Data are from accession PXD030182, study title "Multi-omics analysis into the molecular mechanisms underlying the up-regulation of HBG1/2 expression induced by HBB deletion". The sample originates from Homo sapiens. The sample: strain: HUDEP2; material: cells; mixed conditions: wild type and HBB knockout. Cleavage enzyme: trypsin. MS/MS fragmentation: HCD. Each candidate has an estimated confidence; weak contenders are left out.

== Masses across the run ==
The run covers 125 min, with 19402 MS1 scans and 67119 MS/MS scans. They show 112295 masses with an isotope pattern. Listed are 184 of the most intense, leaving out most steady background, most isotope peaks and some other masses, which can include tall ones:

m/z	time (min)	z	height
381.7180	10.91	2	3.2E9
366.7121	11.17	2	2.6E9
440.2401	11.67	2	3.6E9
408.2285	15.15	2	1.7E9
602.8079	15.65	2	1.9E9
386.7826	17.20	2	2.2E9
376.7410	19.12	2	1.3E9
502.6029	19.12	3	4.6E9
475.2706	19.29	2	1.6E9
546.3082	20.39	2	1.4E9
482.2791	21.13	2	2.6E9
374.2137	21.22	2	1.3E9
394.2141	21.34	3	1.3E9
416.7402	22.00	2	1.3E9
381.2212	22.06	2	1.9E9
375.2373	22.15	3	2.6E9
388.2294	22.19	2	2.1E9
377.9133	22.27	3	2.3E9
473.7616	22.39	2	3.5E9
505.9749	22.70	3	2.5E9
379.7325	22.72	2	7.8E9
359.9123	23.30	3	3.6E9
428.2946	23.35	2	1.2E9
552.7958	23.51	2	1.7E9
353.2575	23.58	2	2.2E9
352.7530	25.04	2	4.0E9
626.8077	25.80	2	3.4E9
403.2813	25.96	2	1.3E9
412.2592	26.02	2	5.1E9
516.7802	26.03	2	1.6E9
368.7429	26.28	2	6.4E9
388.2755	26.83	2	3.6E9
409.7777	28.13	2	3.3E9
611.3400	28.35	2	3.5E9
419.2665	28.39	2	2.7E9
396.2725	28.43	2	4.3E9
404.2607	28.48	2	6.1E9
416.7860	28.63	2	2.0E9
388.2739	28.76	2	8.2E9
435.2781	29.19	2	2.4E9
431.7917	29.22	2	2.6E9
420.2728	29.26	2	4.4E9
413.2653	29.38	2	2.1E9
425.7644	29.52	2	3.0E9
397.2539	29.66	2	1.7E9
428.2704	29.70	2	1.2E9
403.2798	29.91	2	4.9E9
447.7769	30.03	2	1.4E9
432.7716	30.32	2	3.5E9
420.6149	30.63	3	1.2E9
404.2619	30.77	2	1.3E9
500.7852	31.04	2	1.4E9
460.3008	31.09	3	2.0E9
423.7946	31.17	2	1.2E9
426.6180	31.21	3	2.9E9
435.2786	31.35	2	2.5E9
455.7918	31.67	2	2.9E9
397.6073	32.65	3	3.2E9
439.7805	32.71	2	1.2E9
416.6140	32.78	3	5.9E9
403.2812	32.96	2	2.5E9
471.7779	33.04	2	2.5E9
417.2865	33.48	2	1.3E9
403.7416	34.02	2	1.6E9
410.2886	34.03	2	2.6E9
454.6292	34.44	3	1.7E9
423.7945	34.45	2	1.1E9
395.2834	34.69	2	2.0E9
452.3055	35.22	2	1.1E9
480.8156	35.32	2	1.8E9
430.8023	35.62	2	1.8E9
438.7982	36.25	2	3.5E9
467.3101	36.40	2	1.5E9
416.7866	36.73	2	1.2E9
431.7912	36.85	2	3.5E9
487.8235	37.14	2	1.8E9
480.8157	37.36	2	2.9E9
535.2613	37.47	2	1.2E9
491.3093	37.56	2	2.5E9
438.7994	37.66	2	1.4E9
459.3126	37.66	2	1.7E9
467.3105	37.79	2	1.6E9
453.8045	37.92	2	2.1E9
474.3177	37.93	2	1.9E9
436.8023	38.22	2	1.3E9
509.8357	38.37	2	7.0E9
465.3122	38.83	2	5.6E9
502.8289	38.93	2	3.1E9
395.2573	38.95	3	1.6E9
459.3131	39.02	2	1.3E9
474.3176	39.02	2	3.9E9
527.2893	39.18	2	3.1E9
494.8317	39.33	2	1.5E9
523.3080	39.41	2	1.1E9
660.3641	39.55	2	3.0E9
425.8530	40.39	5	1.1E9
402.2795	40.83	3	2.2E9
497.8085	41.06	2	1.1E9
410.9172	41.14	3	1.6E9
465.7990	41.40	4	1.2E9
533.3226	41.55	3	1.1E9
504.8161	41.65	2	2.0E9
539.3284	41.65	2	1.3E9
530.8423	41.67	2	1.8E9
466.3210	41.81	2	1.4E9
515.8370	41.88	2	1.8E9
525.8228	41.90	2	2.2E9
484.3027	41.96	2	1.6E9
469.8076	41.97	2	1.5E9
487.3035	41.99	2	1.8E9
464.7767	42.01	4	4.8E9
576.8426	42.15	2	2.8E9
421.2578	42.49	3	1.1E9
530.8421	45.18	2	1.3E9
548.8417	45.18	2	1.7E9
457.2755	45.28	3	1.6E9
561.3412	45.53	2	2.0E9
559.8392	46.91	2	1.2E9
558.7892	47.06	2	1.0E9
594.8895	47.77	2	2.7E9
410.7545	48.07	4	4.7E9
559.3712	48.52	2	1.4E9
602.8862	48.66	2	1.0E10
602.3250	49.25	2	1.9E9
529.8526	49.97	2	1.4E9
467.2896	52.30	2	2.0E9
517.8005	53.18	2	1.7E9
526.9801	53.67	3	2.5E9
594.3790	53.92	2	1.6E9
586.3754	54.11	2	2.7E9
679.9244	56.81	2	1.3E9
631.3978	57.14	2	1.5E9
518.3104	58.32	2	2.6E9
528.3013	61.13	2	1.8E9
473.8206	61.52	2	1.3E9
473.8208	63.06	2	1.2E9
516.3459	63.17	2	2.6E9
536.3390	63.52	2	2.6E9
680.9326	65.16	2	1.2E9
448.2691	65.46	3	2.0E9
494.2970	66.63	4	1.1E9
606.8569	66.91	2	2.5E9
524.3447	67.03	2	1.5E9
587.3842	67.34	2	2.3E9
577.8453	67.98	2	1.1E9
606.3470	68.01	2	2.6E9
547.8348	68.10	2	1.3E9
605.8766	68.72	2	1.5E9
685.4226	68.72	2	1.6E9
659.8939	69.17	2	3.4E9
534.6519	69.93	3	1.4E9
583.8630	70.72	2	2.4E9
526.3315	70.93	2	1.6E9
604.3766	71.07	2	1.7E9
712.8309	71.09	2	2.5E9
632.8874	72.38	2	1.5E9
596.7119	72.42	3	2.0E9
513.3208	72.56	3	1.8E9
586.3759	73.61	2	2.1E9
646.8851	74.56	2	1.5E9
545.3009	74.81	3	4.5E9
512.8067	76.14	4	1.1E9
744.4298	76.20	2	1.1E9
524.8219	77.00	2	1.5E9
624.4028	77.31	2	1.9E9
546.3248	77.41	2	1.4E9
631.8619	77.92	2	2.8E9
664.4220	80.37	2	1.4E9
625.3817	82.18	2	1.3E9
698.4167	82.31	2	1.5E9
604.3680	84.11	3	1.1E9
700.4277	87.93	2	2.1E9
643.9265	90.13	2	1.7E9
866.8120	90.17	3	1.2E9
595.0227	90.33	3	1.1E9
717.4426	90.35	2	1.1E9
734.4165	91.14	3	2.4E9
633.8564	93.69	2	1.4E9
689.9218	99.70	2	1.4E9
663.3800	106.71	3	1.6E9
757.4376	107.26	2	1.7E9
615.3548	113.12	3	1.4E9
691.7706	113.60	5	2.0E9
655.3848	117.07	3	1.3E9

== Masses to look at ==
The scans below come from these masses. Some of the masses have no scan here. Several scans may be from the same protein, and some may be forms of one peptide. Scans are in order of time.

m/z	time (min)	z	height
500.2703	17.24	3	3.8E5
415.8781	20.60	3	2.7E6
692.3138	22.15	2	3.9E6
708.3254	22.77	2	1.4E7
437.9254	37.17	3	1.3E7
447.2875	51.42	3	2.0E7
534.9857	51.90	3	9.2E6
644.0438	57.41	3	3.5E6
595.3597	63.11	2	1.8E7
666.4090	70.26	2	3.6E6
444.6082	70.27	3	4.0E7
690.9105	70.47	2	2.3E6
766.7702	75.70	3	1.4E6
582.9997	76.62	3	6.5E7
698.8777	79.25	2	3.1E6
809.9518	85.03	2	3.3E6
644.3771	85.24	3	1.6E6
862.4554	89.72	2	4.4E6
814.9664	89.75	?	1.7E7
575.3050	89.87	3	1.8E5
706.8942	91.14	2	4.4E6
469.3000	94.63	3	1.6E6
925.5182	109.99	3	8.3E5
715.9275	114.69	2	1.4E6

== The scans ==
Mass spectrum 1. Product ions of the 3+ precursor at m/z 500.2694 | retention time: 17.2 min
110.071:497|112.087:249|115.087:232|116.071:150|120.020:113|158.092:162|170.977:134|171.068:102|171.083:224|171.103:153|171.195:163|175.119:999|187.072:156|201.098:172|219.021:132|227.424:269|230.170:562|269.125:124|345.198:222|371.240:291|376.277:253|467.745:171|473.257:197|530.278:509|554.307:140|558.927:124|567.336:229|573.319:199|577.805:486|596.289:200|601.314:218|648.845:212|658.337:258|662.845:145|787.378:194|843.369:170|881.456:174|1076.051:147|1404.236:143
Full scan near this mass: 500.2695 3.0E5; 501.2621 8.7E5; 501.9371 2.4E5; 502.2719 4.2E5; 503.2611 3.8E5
Marked peaks: nothing assigned
Likeliest peptide: not identified

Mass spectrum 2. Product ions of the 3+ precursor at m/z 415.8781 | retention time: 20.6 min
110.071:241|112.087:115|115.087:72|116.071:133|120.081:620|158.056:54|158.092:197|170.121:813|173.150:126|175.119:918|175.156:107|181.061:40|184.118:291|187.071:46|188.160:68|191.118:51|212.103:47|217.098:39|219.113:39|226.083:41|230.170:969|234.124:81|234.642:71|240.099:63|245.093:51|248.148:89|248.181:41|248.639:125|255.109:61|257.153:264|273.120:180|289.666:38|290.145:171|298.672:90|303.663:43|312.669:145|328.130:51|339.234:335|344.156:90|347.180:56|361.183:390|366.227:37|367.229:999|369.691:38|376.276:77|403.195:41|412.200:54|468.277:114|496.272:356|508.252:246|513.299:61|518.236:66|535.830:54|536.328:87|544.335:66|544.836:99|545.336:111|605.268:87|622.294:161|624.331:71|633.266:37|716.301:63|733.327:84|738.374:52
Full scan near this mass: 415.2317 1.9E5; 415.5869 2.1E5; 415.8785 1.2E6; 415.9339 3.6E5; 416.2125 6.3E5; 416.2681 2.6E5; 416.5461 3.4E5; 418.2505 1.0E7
Marked peaks:
175.119 → y1 +R
290.145 → y2 +D
361.183 → y3 +A
508.252 → y4 +F
622.294 → y5 +N
367.229 → b1 +(tmt)-H
184.118 → b1++
496.272 → b2 +E
248.639 → b2++
624.331 → b3 +Q
312.669 → b3++
738.374 → b4 +N
369.691 → b4++
158.092 → y1-NH3
273.120 → y2-NH3
344.156 → y3-NH3
605.268 → y5-NH3
733.327 → y6-NH3
303.663 → b3-H2O++
339.234 → a1
468.277 → a2
187.071 → int AD
191.118 → int FA-CO
219.113 → int FA
110.071 → immonium H
112.087 → immonium R-NH3
120.081 → immonium F
230.170 → intact tag
Likeliest peptide: (tmt)-HEQNFADR
Chance of being right: 99%
Other possibilities: nothing close
From: Cullin-9 (CUL9, Q8IWT3)

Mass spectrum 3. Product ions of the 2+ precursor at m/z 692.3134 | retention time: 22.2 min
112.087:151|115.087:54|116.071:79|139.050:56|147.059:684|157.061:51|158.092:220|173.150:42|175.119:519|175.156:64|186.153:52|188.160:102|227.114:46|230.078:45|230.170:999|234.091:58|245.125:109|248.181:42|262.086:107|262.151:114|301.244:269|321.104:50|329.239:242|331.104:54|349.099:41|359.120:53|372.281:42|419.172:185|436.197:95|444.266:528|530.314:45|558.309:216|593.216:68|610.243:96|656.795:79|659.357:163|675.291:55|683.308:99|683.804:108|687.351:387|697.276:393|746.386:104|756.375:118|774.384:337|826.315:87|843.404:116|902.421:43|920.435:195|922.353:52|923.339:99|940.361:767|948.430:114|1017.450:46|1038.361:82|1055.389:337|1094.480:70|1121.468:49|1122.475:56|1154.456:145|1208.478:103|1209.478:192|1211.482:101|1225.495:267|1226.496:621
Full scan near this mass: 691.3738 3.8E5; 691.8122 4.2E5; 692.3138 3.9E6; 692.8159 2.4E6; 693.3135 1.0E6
Marked peaks:
175.119 → y1 +R
262.151 → y2 +S
436.197 → y3 +C[+71.0371]
610.243 → y4 +C[+71.0371]
697.276 → y5 +S
826.315 → y6 +E
940.361 → y7 +N
1055.389 → y8 +D
329.239 → b1 +[+229.1629]-V
444.266 → b2 +D
558.309 → b3 +N
687.351 → b4 +E
774.384 → b5 +S
948.430 → b6 +C[+71.0371]
1122.475 → b7 +C[+71.0371]
158.092 → y1-NH3
245.125 → y2-NH3
419.172 → y3-NH3
593.216 → y4-NH3
922.353 → y7-H2O
923.339 → y7-NH3
1038.361 → y8-NH3
756.375 → b5-H2O
301.244 → a1
530.314 → a3
659.357 → a4
746.386 → a5
920.435 → a6
1094.480 → a7
683.308 → p-H2O++
683.804 → p-NH3++
230.078 → int DN
234.091 → int SC[+71.0371]-CO
262.086 → int SC[+71.0371]
321.104 → int C[+71.0371]C[+71.0371]-CO
349.099 → int C[+71.0371]C[+71.0371]
359.120 → int DNE
112.087 → immonium R-NH3
230.170 → intact tag
Likeliest peptide: [+229.1629]-VDNESC[+71.0371]C[+71.0371]SR
Chance of being right: 90%
Other possibilities: nothing close
From: Lysine-specific demethylase 3A (KDM3A, Q9Y4C1)

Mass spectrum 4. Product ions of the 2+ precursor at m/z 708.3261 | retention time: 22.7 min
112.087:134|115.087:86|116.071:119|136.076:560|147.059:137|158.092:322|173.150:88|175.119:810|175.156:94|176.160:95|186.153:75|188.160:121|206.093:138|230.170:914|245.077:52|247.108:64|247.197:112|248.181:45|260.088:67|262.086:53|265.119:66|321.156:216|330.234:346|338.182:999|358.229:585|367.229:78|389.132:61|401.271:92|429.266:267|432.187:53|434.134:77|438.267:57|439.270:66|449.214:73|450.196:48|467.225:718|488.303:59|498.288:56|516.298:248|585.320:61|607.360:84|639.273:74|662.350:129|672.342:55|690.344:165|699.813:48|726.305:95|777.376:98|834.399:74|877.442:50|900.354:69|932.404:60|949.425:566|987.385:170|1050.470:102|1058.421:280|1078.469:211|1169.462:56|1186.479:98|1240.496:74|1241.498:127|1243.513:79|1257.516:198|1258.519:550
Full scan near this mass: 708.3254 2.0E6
Marked peaks:
175.119 → y1 +R
338.182 → y2 +Y
467.225 → y3 +E
639.273 → y5 +GD
726.305 → y6 +S
900.354 → y7 +C[+71.0371]
987.385 → y8 +S
1058.421 → y9 +A
358.229 → b1 +[+229.1629]-Q
429.266 → b2 +A
516.298 → b3 +S
690.344 → b4 +C[+71.0371]
777.376 → b5 +S
834.399 → b6 +G
949.425 → b7 +D
1078.469 → b8 +E
158.092 → y1-NH3
321.156 → y2-NH3
449.214 → y3-H2O
450.196 → y3-NH3
498.288 → b3-H2O
932.404 → b7-NH3
330.234 → a1
401.271 → a2
488.303 → a3
662.350 → a4
1050.470 → a8
699.813 → p-NH3++
245.077 → int DE
260.088 → int SGD
262.086 → int SC[+71.0371]
389.132 → int SGDE
434.134 → int C[+71.0371]SGD
112.087 → immonium R-NH3
136.076 → immonium Y
230.170 → intact tag
Likeliest peptide: [+229.1629]-QASC[+71.0371]SGDEYR
Chance of being right: 90%
Other possibilities: nothing close
From: Phosphoacetylglucosamine mutase (PGM3, O95394)

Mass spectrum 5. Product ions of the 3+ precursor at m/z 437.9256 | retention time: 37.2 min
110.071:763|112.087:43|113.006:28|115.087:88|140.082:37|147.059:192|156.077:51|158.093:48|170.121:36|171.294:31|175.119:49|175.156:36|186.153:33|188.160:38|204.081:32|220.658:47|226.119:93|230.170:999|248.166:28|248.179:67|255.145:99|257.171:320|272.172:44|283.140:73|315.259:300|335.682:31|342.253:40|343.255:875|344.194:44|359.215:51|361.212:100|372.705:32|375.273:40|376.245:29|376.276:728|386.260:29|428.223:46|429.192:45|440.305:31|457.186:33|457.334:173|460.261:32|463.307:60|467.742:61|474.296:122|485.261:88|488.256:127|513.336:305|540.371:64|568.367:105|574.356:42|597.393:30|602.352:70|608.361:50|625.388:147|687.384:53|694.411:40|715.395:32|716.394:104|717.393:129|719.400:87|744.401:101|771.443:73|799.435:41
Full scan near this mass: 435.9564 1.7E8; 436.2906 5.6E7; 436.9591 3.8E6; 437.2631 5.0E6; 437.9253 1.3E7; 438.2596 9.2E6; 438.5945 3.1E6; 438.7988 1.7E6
Marked peaks:
376.276 → y1 +K[+229.1629]
513.336 → y2 +H
257.171 → y2++
687.384 → y3 +C[+71.0371]
344.194 → y3++
744.401 → y4 +G
372.705 → y4++
485.261 → y6++ +PQ
343.255 → b1 +[+229.1629]-I
440.305 → b2 +P
568.367 → b3 +Q
625.388 → b4 +G
799.435 → b5 +C[+71.0371]
335.682 → y3-NH3++
428.223 → y5-NH3++
608.361 → b4-NH3
315.259 → a1
540.371 → a3
597.393 → a4
771.443 → a5
226.119 → int PQ
283.140 → int PQG
457.186 → int PQGC[+71.0371]
110.071 → immonium H
230.170 → intact tag
Likeliest peptide: [+229.1629]-IPQGC[+71.0371]HK[+229.1629]
Chance of being right: 90%
Other possibilities: nothing close
From: Lysine-specific demethylase 3A (KDM3A, Q9Y4C1)

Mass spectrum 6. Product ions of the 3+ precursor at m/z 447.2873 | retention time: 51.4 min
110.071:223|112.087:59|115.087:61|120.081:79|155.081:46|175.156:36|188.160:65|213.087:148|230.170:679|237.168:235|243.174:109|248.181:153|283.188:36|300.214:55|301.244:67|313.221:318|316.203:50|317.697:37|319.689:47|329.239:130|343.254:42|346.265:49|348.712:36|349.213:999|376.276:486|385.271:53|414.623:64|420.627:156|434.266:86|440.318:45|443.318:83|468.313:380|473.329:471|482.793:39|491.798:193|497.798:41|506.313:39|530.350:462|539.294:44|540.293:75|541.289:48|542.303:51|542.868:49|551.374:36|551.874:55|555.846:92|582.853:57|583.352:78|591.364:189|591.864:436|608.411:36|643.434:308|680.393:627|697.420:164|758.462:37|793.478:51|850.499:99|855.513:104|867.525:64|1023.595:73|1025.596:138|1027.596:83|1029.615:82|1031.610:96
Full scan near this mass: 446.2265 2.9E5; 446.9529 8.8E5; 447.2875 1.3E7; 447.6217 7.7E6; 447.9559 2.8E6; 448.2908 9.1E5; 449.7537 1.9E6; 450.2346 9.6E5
Marked peaks:
376.276 → y1 +K(tmt)
473.329 → y2 +P
237.168 → y2++
530.350 → y3 +G
643.434 → y4 +L
758.462 → y5 +D
855.513 → y6 +P
506.313 → y7++ +R
329.239 → b1 +(tmt)-V
243.174 → b2++ +R
697.420 → b4 +PD
349.213 → b4++
867.525 → b6 +LG
434.266 → b6++
482.793 → b7++ +P
497.798 → y7-NH3++
468.313 → b2-NH3
283.188 → b3-NH3++
680.393 → b4-NH3
793.478 → b5-NH3
850.499 → b6-NH3
301.244 → a1
155.081 → int GP
213.087 → int PD
112.087 → immonium R-NH3
230.170 → intact tag
Likeliest peptide: (tmt)-VRPDLGPK(tmt)
Chance of being right: 99%
Other possibilities: nothing close
From: Lysine-specific demethylase 3A (KDM3A, Q9Y4C1) (or a close relative)

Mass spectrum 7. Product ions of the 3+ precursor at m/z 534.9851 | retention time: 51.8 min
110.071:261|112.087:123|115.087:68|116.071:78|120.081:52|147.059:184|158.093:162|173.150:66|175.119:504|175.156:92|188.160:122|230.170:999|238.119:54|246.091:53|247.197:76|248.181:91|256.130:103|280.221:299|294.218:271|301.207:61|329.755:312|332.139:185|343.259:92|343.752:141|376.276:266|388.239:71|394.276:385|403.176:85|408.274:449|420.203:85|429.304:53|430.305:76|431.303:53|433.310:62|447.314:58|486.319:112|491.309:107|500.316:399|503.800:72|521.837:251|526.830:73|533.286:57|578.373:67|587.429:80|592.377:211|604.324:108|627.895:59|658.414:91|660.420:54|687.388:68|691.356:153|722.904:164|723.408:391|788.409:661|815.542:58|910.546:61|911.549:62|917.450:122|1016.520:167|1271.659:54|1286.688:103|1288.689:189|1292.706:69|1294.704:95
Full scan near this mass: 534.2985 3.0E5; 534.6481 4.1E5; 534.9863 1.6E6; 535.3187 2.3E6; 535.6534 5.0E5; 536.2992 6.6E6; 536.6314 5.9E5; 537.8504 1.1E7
Marked peaks:
175.119 → y1 +R
420.203 → y3 +AC[+71.0371]
533.286 → y4 +L
604.324 → y5 +A
691.356 → y6 +S
788.409 → y7 +P
917.450 → y8 +E
1016.520 → y9 +V
587.429 → b1 +[+229.1629]-K[+229.1629]
294.218 → b1++
343.752 → b2++ +V
815.542 → b3 +E
408.274 → b3++
500.316 → b5++ +PS
592.377 → b7++ +AL
627.895 → b8++ +A
158.093 → y1-NH3
332.139 → y2-NH3
403.176 → y3-NH3
491.309 → b5-H2O++
526.830 → b6-H2O++
238.119 → int PSA-H2O
246.091 → int AC[+71.0371]
256.130 → int PSA
112.087 → immonium R-NH3
230.170 → intact tag
Likeliest peptide: [+229.1629]-K[+229.1629]VEPSALAC[+71.0371]R
Chance of being right: 90%
Other possibilities: nothing close
From: Lysine-specific demethylase 3A (KDM3A, Q9Y4C1)

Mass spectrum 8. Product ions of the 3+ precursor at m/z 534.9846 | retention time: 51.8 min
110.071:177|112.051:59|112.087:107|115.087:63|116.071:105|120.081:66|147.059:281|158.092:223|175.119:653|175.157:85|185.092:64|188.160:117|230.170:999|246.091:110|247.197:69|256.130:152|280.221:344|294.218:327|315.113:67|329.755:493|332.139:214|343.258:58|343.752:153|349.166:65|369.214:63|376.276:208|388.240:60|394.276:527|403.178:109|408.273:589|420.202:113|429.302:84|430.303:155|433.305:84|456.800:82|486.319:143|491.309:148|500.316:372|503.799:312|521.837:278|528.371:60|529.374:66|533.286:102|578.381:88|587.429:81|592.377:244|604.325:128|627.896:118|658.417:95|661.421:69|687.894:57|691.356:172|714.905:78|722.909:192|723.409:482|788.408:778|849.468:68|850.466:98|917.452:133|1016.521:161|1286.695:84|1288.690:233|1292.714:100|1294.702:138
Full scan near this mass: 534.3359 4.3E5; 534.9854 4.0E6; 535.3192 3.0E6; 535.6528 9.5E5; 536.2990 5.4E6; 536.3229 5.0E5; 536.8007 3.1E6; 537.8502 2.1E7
The same precursor as scan 7 and at about the same time. Shared peaks include that scan's y1, y3, y4, y5, y6, y7, y8 and y9.
Marked peaks:
175.119 → y1 +R
349.166 → y2 +C[+71.0371]
420.202 → y3 +A
533.286 → y4 +L
604.325 → y5 +A
691.356 → y6 +S
788.408 → y7 +P
917.452 → y8 +E
1016.521 → y9 +V
587.429 → b1 +[+229.1629]-K[+229.1629]
294.218 → b1++
343.752 → b2++ +V
408.273 → b3++ +E
456.800 → b4++ +P
500.316 → b5++ +S
592.377 → b7++ +AL
627.896 → b8++ +A
158.092 → y1-NH3
332.139 → y2-NH3
403.178 → y3-NH3
491.309 → b5-H2O++
185.092 → int PS
246.091 → int AC[+71.0371]
256.130 → int PSA
369.214 → int PSAL
112.087 → immonium R-NH3
230.170 → intact tag
Likeliest peptide: [+229.1629]-K[+229.1629]VEPSALAC[+71.0371]R
Chance of being right: 90%
Other possibilities: nothing close
From: Lysine-specific demethylase 3A (KDM3A, Q9Y4C1)

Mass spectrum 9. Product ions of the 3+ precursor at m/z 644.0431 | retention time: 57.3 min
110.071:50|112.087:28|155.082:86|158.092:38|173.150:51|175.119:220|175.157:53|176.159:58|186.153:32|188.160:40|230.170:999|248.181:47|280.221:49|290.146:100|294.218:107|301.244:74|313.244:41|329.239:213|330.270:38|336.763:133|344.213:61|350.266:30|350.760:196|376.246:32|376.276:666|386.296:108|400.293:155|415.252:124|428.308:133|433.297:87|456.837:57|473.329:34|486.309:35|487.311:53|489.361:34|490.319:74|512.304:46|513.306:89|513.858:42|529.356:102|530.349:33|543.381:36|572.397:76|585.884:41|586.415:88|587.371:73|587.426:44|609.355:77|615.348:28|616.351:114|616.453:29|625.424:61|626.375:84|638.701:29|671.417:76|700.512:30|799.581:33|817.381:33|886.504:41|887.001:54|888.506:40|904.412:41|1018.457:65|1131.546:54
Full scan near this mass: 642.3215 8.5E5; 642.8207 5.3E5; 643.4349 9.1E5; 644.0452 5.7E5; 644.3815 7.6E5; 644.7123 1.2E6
Marked peaks:
175.119 → y1 +R
290.146 → y2 +D
817.381 → y8
904.412 → y9 +S
1018.457 → y10 +N
1131.546 → y11 +I
587.426 → b1 +(tmt)-K(tmt)
294.218 → b1++
700.512 → b2 +L
350.760 → b2++
799.581 → b3 +V
400.293 → b3++
456.837 → b4++ +I
513.858 → b5++ +N
585.884 → b7++ +SG
671.417 → b9++ +NG
158.092 → y1-NH3
112.087 → immonium R-NH3
230.170 → intact tag
Likeliest peptide: (tmt)-K(tmt)LVINSGNGAVEDR
Chance of being right: 99%
Other possibilities: nothing close
From: CD44 antigen (CD44, P16070)

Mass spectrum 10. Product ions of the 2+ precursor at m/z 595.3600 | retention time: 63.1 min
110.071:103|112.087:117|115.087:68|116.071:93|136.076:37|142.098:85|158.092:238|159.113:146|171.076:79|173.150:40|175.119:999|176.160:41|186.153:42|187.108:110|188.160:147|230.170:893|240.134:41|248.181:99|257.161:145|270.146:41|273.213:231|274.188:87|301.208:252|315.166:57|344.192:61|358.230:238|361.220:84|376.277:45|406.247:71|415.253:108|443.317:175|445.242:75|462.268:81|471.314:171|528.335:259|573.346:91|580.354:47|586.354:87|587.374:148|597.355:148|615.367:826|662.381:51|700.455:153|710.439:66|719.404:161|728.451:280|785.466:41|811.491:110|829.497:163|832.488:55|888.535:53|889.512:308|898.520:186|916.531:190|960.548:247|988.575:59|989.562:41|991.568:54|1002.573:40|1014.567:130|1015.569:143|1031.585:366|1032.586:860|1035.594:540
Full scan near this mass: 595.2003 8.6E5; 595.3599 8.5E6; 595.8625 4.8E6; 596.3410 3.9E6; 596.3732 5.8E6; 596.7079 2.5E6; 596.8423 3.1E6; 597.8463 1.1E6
Marked peaks:
175.119 → y1 +R
274.188 → y2 +V
361.220 → y3 +S
462.268 → y4 +T
662.381 → y6 +SI
719.404 → y7 +G
832.488 → y8 +L
889.512 → y9 +G
301.208 → b1 +(tmt)-A
358.230 → b2 +G
471.314 → b3 +L
528.335 → b4 +G
615.367 → b5 +S
728.451 → b6 +I
829.497 → b7 +T
916.531 → b8 +S
158.092 → y1-NH3
257.161 → y2-NH3
344.192 → y3-NH3
445.242 → y4-NH3
597.355 → b5-H2O
710.439 → b6-H2O
811.491 → b7-H2O
898.520 → b8-H2O
273.213 → a1
443.317 → a3
587.374 → a5
700.455 → a6
888.535 → a8
586.354 → p-H2O++
159.113 → int SV-CO
187.108 → int SV
315.166 → int GLGS
112.087 → immonium R-NH3
230.170 → intact tag
Likeliest peptide: (tmt)-AGLGSITSVR
Chance of being right: 99%
Other possibilities: nothing close
From: Lysine-specific demethylase 3A (KDM3A, Q9Y4C1)

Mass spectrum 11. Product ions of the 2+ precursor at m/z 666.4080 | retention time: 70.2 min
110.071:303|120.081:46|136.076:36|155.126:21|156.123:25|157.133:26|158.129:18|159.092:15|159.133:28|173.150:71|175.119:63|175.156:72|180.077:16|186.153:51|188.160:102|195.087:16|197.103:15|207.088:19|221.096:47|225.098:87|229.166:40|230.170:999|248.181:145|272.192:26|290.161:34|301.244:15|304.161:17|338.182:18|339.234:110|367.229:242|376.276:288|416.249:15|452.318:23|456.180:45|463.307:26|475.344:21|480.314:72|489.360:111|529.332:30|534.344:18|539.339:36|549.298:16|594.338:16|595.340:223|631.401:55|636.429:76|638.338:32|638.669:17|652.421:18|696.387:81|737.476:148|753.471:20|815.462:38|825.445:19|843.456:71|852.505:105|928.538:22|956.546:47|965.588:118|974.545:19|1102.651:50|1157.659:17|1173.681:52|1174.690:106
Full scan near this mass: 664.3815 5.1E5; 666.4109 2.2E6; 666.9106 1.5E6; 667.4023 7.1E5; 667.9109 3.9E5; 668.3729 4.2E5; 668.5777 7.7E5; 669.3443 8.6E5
Marked peaks:
376.276 → y1 +K(tmt)
489.360 → y2 +L
636.429 → y3 +F
737.476 → y4 +T
852.505 → y5 +D
965.588 → y6 +L
367.229 → b1 +(tmt)-H
480.314 → b2 +L
595.340 → b3 +D
696.387 → b4 +T
843.456 → b5 +F
956.546 → b6 +L
825.445 → b5-H2O
339.234 → a1
452.318 → a2
815.462 → a5
110.071 → immonium H
120.081 → immonium F
230.170 → intact tag
Likeliest peptide: (tmt)-HLDTFLK(tmt)
Chance of being right: 99%
Other possibilities: nothing close
From: Thiopurine S-methyltransferase (TPMT, P51580)

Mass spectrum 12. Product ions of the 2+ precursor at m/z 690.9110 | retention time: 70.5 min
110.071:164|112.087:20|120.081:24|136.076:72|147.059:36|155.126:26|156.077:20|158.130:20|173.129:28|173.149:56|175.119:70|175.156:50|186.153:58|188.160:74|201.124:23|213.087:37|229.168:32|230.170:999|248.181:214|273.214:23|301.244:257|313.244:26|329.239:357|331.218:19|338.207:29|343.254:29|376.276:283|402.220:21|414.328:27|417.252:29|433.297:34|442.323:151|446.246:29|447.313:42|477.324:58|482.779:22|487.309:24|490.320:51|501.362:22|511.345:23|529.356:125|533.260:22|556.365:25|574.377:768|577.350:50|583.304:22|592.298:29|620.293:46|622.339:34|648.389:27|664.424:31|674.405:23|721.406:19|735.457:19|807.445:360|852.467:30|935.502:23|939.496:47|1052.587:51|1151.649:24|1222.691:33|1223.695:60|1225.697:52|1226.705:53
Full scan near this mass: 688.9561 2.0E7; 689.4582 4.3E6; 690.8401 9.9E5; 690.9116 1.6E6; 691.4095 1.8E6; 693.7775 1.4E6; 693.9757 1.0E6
Marked peaks:
376.276 → y1 +K(tmt)
477.324 → y2 +T
574.377 → y3 +P
852.467 → y5 +YD
939.496 → y6 +S
1052.587 → y7 +L
329.239 → b1 +(tmt)-V
442.323 → b2 +L
529.356 → b3 +S
807.445 → b5 +YD
556.365 → y3-H2O
511.345 → b3-H2O
674.405 → b4-H2O
301.244 → a1
414.328 → a2
501.362 → a3
173.129 → int LS-CO
201.124 → int LS
213.087 → int DP
136.076 → immonium Y
230.170 → intact tag
Likeliest peptide: (tmt)-VLSYDPTK(tmt)
Chance of being right: 99%
Other possibilities: nothing close
From: Thiopurine S-methyltransferase (TPMT, P51580)

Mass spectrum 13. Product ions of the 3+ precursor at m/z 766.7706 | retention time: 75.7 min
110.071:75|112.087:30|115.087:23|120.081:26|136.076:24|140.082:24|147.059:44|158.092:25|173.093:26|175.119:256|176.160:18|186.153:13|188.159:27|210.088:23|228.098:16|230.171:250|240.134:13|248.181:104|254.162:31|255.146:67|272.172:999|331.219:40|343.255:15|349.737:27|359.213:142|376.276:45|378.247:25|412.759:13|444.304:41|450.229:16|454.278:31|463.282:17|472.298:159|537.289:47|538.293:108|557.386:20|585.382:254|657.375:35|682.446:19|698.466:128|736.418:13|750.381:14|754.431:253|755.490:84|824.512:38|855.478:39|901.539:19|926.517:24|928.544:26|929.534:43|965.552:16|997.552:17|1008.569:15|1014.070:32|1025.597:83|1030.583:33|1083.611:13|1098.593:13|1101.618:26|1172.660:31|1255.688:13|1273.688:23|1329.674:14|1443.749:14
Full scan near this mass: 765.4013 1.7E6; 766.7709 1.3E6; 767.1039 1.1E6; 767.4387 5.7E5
Marked peaks:
175.119 → y1 +R
272.172 → y2 +P
928.544 → y6
1025.597 → y7 +P
359.213 → b1 +[+229.1629]-E
472.298 → b2 +I
585.382 → b3 +L
698.466 → b4 +L
755.490 → b5 +G
929.534 → b6 +C[+71.0371]
1030.583 → b7 +T
1101.618 → b8 +A
1172.660 → b9 +A
1014.070 → b15++
158.092 → y1-NH3
254.162 → y2-H2O
255.146 → y2-NH3
1008.569 → y7-NH3
1083.611 → b8-H2O
1255.688 → b10-H2O
331.219 → a1
444.304 → a2
557.386 → a3
901.539 → a6
173.093 → int TA
657.375 → int PSK[+229.1629]D
754.431 → int PPSK[+229.1629]D
112.087 → immonium R-NH3
230.171 → intact tag
Likeliest peptide: [+229.1629]-EILLGC[+71.0371]TAATPPSK[+229.1629]DPR
Chance of being right: 90%
Other possibilities: nothing close
From: Lysine-specific demethylase 3A (KDM3A, Q9Y4C1)

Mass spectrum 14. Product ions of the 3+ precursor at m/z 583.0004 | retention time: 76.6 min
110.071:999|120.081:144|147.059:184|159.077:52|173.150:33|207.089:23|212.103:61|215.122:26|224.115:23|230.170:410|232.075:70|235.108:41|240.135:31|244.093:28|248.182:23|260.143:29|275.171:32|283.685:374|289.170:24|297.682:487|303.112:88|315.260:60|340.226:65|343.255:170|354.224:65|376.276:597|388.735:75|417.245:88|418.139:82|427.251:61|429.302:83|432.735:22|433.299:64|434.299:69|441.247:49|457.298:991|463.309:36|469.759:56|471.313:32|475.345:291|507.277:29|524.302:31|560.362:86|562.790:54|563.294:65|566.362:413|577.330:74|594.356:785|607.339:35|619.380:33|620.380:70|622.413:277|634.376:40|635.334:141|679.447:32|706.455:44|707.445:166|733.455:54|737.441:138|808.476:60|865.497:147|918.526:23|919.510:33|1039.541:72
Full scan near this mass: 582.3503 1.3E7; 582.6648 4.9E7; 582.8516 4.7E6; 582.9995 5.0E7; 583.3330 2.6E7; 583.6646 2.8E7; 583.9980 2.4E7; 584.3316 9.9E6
Marked peaks:
376.276 → y1 +K[+229.1629]
475.345 → y2 +V
622.413 → y3 +F
737.441 → y4 +D
808.476 → y5 +A
865.497 → y6 +G
1039.541 → y7 +C[+71.0371]
343.255 → b1 +[+229.1629]-L
457.298 → b2 +N
594.356 → b3 +H
297.682 → b3++
707.445 → b4 +L
354.224 → b4++
441.247 → b5++ +C[+71.0371]
469.759 → b6++ +G
562.790 → b8++ +AD
577.330 → b3-NH3
289.170 → b3-NH3++
432.735 → b5-NH3++
315.260 → a1
429.302 → a2
566.362 → a3
679.447 → a4
232.075 → int C[+71.0371]G
244.093 → int GAD
303.112 → int C[+71.0371]GA
418.139 → int C[+71.0371]GAD
110.071 → immonium H
120.081 → immonium F
230.170 → intact tag
563.294 → b8++ isotope
Likeliest peptide: [+229.1629]-LNHLC[+71.0371]GADFVK[+229.1629] picked at isotope +1
Chance of being right: 90%
Other possibilities: nothing close
From: Phosphoacetylglucosamine mutase (PGM3, O95394)

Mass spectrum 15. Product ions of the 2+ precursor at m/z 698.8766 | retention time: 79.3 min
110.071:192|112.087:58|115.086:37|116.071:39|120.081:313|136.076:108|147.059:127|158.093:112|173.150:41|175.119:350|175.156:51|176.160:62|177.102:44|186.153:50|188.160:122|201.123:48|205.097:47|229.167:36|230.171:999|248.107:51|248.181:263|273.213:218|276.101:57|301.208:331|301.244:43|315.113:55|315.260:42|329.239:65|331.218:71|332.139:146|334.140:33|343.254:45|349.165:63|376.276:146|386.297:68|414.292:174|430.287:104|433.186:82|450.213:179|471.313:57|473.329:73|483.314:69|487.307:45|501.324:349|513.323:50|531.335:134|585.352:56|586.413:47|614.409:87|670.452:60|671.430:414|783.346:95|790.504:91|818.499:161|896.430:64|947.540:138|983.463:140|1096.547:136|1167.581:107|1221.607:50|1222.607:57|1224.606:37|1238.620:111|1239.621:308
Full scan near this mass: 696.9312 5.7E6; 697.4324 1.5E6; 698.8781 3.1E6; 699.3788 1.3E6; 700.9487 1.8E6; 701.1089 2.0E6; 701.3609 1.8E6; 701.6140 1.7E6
Marked peaks:
175.119 → y1 +R
349.165 → y2 +C[+71.0371]
450.213 → y3 +T
783.346 → y6 +GFE
896.430 → y7 +I
983.463 → y8 +S
1096.547 → y9 +L
301.208 → b1 +[+229.1629]-A
414.292 → b2 +L
501.324 → b3 +S
614.409 → b4 +I
671.430 → b5 +G
818.499 → b6 +F
947.540 → b7 +E
158.093 → y1-NH3
332.139 → y2-NH3
433.186 → y3-NH3
483.314 → b3-H2O
273.213 → a1
386.297 → a2
473.329 → a3
586.413 → a4
790.504 → a6
177.102 → int GF-CO
201.123 → int LS
205.097 → int GF
248.107 → int TC[+71.0371]-CO
276.101 → int TC[+71.0371]
334.140 → int GFE
112.087 → immonium R-NH3
120.081 → immonium F
230.171 → intact tag
Likeliest peptide: [+229.1629]-ALSIGFETC[+71.0371]R
Chance of being right: 90%
Other possibilities: nothing close
From: CD44 antigen (CD44, P16070)

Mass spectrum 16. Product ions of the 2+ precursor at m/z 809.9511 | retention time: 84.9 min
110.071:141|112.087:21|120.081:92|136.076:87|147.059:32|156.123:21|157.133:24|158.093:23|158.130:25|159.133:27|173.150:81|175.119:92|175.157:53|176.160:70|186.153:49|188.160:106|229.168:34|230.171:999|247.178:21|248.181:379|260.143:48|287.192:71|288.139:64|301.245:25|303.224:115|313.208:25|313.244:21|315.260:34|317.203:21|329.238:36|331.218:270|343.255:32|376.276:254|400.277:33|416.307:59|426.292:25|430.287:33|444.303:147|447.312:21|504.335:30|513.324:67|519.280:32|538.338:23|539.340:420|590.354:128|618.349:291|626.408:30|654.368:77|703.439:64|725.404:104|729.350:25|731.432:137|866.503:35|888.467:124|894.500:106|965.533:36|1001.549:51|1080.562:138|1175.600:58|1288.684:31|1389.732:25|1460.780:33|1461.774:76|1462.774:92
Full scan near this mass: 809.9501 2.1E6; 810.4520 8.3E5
Marked peaks:
376.276 → y1 +K[+229.1629]
539.340 → y2 +Y
654.368 → y3 +D
725.404 → y4 +A
888.467 → y5 +Y
1001.549 → y6 +I
1175.600 → y7 +C[+71.0371]
1288.684 → y8 +L
331.218 → b1 +[+229.1629]-T
444.303 → b2 +L
618.349 → b3 +C[+71.0371]
731.432 → b4 +I
894.500 → b5 +Y
965.533 → b6 +A
1080.562 → b7 +D
426.292 → b2-H2O
303.224 → a1
416.307 → a2
590.354 → a3
703.439 → a4
866.503 → a5
260.143 → int LC[+71.0371]-CO
288.139 → int LC[+71.0371]
136.076 → immonium Y
230.171 → intact tag
Likeliest peptide: [+229.1629]-TLC[+71.0371]IYADYK[+229.1629]
Chance of being right: 90%
Other possibilities: nothing close
From: Anaphase-promoting complex subunit 10 (ANAPC10, Q9UM13)

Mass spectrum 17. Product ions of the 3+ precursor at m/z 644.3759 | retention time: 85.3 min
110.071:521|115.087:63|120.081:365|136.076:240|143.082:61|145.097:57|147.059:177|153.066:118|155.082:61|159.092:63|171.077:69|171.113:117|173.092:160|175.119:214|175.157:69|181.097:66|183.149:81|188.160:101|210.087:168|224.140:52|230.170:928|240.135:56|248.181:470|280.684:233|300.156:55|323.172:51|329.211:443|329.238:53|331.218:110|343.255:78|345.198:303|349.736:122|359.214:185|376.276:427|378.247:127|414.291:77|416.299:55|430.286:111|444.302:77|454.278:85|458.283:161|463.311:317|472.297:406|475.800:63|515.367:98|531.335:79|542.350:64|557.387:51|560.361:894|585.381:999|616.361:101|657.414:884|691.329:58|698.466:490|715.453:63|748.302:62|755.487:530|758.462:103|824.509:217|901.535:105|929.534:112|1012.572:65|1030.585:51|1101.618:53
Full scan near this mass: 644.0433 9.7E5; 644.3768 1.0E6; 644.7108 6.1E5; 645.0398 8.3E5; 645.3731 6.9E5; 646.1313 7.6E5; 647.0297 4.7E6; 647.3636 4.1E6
Marked peaks:
376.276 → y1 +K[+229.1629]
463.311 → y2 +S
560.361 → y3 +P
280.684 → y3++
657.414 → y4 +P
329.211 → y4++
758.462 → y5 +T
359.214 → b1 +[+229.1629]-E
472.297 → b2 +I
585.381 → b3 +L
698.466 → b4 +L
755.487 → b5 +G
929.534 → b6 +C[+71.0371]
1030.585 → b7 +T
1101.618 → b8 +A
542.350 → y3-H2O
1012.572 → b7-H2O
331.218 → a1
444.302 → a2
557.387 → a3
901.535 → a6
115.087 → int AA-CO
143.082 → int AA
145.097 → int TA-CO
155.082 → int TA-H2O
171.113 → int LG
173.092 → int TA
230.170 → intact tag
Likeliest peptide: [+229.1629]-EILLGC[+71.0371]TAATPPSK[+229.1629] picked at isotope +1
Chance of being right: 90%
Other possibilities: nothing close
From: Lysine-specific demethylase 3A (KDM3A, Q9Y4C1)

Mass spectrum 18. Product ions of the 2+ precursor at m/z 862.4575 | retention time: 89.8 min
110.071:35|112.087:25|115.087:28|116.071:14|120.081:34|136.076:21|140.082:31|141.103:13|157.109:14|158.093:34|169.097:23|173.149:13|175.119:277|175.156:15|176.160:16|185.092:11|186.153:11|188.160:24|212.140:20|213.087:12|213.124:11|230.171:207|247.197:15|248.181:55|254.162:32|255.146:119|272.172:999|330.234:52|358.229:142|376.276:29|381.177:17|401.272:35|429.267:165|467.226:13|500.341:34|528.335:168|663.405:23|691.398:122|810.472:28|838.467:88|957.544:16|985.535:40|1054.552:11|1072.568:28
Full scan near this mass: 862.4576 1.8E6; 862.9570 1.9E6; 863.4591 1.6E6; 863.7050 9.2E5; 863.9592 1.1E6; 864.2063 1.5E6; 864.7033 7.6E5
Marked peaks:
175.119 → y1 +R
272.172 → y2 +P
358.229 → b1 +(tmt)-Q
429.267 → b2 +A
528.335 → b3 +V
691.398 → b4 +Y
838.467 → b5 +F
985.535 → b6 +F
1072.568 → b7 +S
157.109 → y1-H2O
158.093 → y1-NH3
254.162 → y2-H2O
255.146 → y2-NH3
467.226 → y4-NH3
1054.552 → b7-H2O
330.234 → a1
401.272 → a2
500.341 → a3
663.405 → a4
810.472 → a5
957.544 → a6
141.103 → int PA-CO
169.097 → int PA
185.092 → int SP
213.087 → int PD
381.177 → int PAPD
112.087 → immonium R-NH3
120.081 → immonium F
136.076 → immonium Y
230.171 → intact tag
Likeliest peptide: (tmt)-QAVYFFSPAPDPR
Chance of being right: 99%
Other possibilities: nothing close
From: Protein arginine N-methyltransferase 7 (PRMT7, Q9NVM4)

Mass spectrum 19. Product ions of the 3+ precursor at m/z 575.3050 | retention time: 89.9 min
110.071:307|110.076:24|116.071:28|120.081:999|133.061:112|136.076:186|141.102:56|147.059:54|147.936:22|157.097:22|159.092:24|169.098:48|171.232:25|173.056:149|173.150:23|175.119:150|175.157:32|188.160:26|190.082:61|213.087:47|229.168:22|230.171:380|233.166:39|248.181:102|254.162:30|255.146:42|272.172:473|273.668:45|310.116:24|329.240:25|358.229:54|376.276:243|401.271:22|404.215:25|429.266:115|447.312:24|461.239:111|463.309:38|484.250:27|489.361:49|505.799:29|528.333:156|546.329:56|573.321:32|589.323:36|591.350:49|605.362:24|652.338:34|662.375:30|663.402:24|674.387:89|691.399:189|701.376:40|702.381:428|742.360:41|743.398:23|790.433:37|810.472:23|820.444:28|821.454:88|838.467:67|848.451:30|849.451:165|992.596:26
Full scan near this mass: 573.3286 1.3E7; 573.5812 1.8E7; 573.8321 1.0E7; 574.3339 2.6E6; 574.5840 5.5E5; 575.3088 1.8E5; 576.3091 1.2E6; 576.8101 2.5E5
Same neutral mass as scan 18, in a different charge state and at about the same time. Shared peaks include that scan's b1, b2, b3, b4, b5, y1 and y2.
Marked peaks:
175.119 → y1 +R
272.172 → y2 +P
484.250 → y4 +PD
652.338 → y6 +PA
358.229 → b1 +(tmt)-Q
429.266 → b2 +A
528.333 → b3 +V
691.399 → b4 +Y
838.467 → b5 +F
254.162 → y2-H2O
255.146 → y2-NH3
401.271 → a2
663.402 → a4
810.472 → a5
141.102 → int PA-CO
169.098 → int PA
213.087 → int PD
120.081 → immonium F
136.076 → immonium Y
230.171 → intact tag
Likeliest peptide: (tmt)-QAVYFFSPAPDPR
Chance of being right: 99%
Other possibilities: nothing close
From: Protein arginine N-methyltransferase 7 (PRMT7, Q9NVM4)

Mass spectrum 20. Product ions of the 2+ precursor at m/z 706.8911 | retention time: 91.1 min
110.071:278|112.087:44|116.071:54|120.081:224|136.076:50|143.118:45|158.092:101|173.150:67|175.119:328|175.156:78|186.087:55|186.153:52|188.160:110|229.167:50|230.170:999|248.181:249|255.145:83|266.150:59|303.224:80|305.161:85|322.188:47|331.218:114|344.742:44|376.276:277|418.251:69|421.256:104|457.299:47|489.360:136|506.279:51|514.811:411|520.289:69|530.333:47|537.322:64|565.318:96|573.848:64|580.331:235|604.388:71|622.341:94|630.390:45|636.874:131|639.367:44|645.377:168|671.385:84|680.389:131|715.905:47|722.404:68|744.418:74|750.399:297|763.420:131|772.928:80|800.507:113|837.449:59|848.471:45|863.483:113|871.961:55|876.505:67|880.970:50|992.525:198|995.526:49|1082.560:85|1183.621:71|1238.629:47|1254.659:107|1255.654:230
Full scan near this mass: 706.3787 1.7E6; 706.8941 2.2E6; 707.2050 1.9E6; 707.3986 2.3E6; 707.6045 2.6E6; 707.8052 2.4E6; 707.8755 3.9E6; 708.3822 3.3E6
Marked peaks:
175.119 → y1 +R
322.188 → y2 +F
421.256 → y3 +V
848.471 → y7
995.526 → y8 +F
1082.560 → y9 +S
331.218 → b1 +(tmt)-T
418.251 → b2 +S
565.318 → b3 +F
622.341 → b4 +G
750.399 → b5 +Q
863.483 → b6 +L
992.525 → b7 +E
158.092 → y1-NH3
305.161 → y2-NH3
645.377 → y5-H2O
303.224 → a1
537.322 → a3
722.404 → a5
112.087 → immonium R-NH3
120.081 → immonium F
230.170 → intact tag
Likeliest peptide: (tmt)-TSFGQLEVFR
Chance of being right: 99%
Other possibilities: nothing close
From: AP-5 complex subunit mu-1 (AP5M1, Q9H0R1)

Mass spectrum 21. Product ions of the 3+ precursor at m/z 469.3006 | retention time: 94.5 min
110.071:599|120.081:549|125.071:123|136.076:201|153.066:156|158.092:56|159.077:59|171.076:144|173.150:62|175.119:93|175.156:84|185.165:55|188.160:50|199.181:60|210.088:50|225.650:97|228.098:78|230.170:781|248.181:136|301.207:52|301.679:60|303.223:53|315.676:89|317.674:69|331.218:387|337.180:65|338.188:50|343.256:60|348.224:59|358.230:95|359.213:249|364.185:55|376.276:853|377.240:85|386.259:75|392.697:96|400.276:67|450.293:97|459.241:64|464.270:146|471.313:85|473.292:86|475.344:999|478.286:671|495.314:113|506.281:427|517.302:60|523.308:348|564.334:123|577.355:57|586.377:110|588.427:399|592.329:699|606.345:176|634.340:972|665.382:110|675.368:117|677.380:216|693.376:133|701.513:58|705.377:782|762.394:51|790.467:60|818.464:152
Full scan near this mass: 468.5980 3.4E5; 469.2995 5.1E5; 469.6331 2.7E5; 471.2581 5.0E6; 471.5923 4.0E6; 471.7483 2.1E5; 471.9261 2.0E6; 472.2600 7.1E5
Marked peaks:
376.276 → y1 +K(tmt)
475.344 → y2 +V
588.427 → y3 +I
701.513 → y4 +L
359.213 → b1 +(tmt)-E
506.281 → b2 +F
634.340 → b3 +Q
705.377 → b4 +A
818.464 → b5 +L
331.218 → a1
478.286 → a2
606.345 → a3
677.380 → a4
790.467 → a5
120.081 → immonium F
230.170 → intact tag
Likeliest peptide: (tmt)-EFQALIVK(tmt)
Chance of being right: 99%
Other possibilities: nothing close
From: Lysine-specific demethylase 3A (KDM3A, Q9Y4C1)

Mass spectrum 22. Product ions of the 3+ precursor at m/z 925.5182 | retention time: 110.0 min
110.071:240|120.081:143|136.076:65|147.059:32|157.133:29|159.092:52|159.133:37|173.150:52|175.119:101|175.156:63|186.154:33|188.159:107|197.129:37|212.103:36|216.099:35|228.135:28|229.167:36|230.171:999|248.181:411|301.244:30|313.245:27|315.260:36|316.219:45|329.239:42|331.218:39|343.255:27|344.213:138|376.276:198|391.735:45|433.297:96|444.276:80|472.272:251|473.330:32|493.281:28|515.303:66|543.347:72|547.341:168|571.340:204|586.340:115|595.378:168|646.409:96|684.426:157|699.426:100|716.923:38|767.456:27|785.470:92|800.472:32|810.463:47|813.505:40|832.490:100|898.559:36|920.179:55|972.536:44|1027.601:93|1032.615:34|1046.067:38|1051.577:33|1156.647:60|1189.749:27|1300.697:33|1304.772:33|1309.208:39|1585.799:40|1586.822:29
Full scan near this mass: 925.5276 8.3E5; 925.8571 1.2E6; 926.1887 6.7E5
Marked peaks:
376.276 → y1 +K(tmt)
433.297 → y2 +G
547.341 → y3 +N
646.409 → y4 +V
832.490 → y5 +W
1189.749 → y6 +K(tmt)
595.378 → y6++
1304.772 → y7 +D
716.923 → y8++ +Q
1046.067 → y13++
344.213 → b1 +(tmt)-N
472.272 → b2 +Q
571.340 → b3 +V
684.426 → b4 +L
785.470 → b5 +T
898.559 → b6 +L
1027.601 → b7 +E
1156.647 → b8 +E
1585.799 → b11 +WQD
767.456 → b5-H2O
316.219 → a1
444.276 → a2
543.347 → a3
228.135 → int QV
159.092 → immonium W
230.171 → intact tag
Likeliest peptide: (tmt)-NQVLTLEEWQDK(tmt)WVNGK(tmt)
Chance of being right: 99%
Other possibilities: nothing close
From: Thiopurine S-methyltransferase (TPMT, P51580)

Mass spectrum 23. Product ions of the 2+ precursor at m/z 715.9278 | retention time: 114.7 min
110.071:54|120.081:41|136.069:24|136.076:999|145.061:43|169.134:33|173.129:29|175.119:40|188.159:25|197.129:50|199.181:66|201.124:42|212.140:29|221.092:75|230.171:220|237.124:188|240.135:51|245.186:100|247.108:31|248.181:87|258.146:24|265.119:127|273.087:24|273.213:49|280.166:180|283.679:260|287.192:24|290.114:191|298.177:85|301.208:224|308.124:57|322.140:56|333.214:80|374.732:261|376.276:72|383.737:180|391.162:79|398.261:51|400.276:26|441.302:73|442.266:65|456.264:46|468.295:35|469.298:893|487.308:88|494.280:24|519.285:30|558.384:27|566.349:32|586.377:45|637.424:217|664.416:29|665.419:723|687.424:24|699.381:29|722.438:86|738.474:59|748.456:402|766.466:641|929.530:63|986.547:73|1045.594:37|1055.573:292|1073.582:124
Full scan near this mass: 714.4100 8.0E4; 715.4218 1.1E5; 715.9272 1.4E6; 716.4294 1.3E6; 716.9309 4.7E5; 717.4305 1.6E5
Marked peaks:
245.186 → y2 +LL
301.208 → b1 +(tmt)-A
398.261 → b2 +P
469.298 → b3 +A
566.349 → b4 +P
665.419 → b5 +V
766.466 → b6 +T
929.530 → b7 +Y
986.547 → b8 +G
1073.582 → b9 +S
748.456 → b6-H2O
1055.573 → b9-H2O
273.213 → a1
441.302 → a3
637.424 → a5
738.474 → a6
1045.594 → a9
145.061 → int GS
169.134 → int PV-CO
173.129 → int VT-CO
197.129 → int PV
201.124 → int VT
221.092 → int YG
237.124 → int TY-CO
240.135 → int GSL-H2O
247.108 → int TY-H2O
258.146 → int GSL
265.119 → int TY
280.166 → int PVT-H2O
290.114 → int YGS-H2O
298.177 → int PVT
308.124 → int YGS
322.140 → int TYG
136.076 → immonium Y
230.171 → intact tag
Likeliest peptide: (tmt)-APAPVTYGSLLL
Chance of being right: 99%
Other possibilities: nothing close
From: AP-5 complex subunit mu-1 (AP5M1, Q9H0R1)

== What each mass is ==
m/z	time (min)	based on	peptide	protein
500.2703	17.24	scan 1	unlabelled	-
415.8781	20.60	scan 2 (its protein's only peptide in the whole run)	(tmt)-HEQNFADR	CUL9 (rests on one peptide)
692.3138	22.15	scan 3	[+229.1629]-VDNESC[+71.0371]C[+71.0371]SR	KDM3A
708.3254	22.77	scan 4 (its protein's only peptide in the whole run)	[+229.1629]-QASC[+71.0371]SGDEYR	PGM3 (rests on one peptide)
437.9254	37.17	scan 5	[+229.1629]-IPQGC[+71.0371]HK[+229.1629]	KDM3A
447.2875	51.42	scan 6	(tmt)-VRPDLGPK(tmt)	KDM3A (or a close relative)
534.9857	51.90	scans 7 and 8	[+229.1629]-K[+229.1629]VEPSALAC[+71.0371]R	KDM3A
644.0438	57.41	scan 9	(tmt)-K(tmt)LVINSGNGAVEDR	CD44
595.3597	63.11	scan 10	(tmt)-AGLGSITSVR	KDM3A
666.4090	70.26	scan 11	(tmt)-HLDTFLK(tmt)	TPMT
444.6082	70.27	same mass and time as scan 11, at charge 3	(tmt)-HLDTFLK(tmt)	TPMT
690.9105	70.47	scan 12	(tmt)-VLSYDPTK(tmt)	TPMT
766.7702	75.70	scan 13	[+229.1629]-EILLGC[+71.0371]TAATPPSK[+229.1629]DPR	KDM3A
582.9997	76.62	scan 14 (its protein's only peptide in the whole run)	[+229.1629]-LNHLC[+71.0371]GADFVK[+229.1629] picked at isotope +1	PGM3 (rests on one peptide)
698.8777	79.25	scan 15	[+229.1629]-ALSIGFETC[+71.0371]R	CD44
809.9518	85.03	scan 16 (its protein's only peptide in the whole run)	[+229.1629]-TLC[+71.0371]IYADYK[+229.1629]	ANAPC10 (rests on one peptide)
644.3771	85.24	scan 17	[+229.1629]-EILLGC[+71.0371]TAATPPSK[+229.1629] picked at isotope +1	KDM3A
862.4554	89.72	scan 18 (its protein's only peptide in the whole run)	(tmt)-QAVYFFSPAPDPR	PRMT7 (rests on one peptide)
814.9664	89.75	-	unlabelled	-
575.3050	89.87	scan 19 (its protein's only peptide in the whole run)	(tmt)-QAVYFFSPAPDPR	PRMT7 (rests on one peptide)
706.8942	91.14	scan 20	(tmt)-TSFGQLEVFR	AP5M1
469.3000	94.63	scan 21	(tmt)-EFQALIVK(tmt)	KDM3A
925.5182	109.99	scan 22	(tmt)-NQVLTLEEWQDK(tmt)WVNGK(tmt)	TPMT
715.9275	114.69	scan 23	(tmt)-APAPVTYGSLLL	AP5M1

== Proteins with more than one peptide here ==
- Scans 3, 5, 6, 7, 8, 10, 13, 17 and 21: 8 peptides of Lysine-specific demethylase 3A (KDM3A, Q9Y4C1). These scans cover residues 123-132, 169-176, 299-315, 333-339, 471-480, 491-499 and 1092-1099 of its 1321 residues. 1 of the peptides could also come from a close relative.
- Scans 4 and 14: 2 peptides of Phosphoacetylglucosamine mutase (PGM3, O95394). These scans cover residues 197-206 and 245-255 of its 542 residues.
- Scans 9 and 15: 2 peptides of CD44 antigen (CD44, P16070). These scans cover residues 69-78 and 681-694 of its 742 residues.
- Scans 11, 12 and 22: 3 peptides of Thiopurine S-methyltransferase (TPMT, P51580). These scans cover residues 21-37, 52-58 and 184-191 of its 245 residues.
- Scans 20 and 23: 2 peptides of AP-5 complex subunit mu-1 (AP5M1, Q9H0R1). These scans cover residues 373-382 and 479-490 of its 490 residues.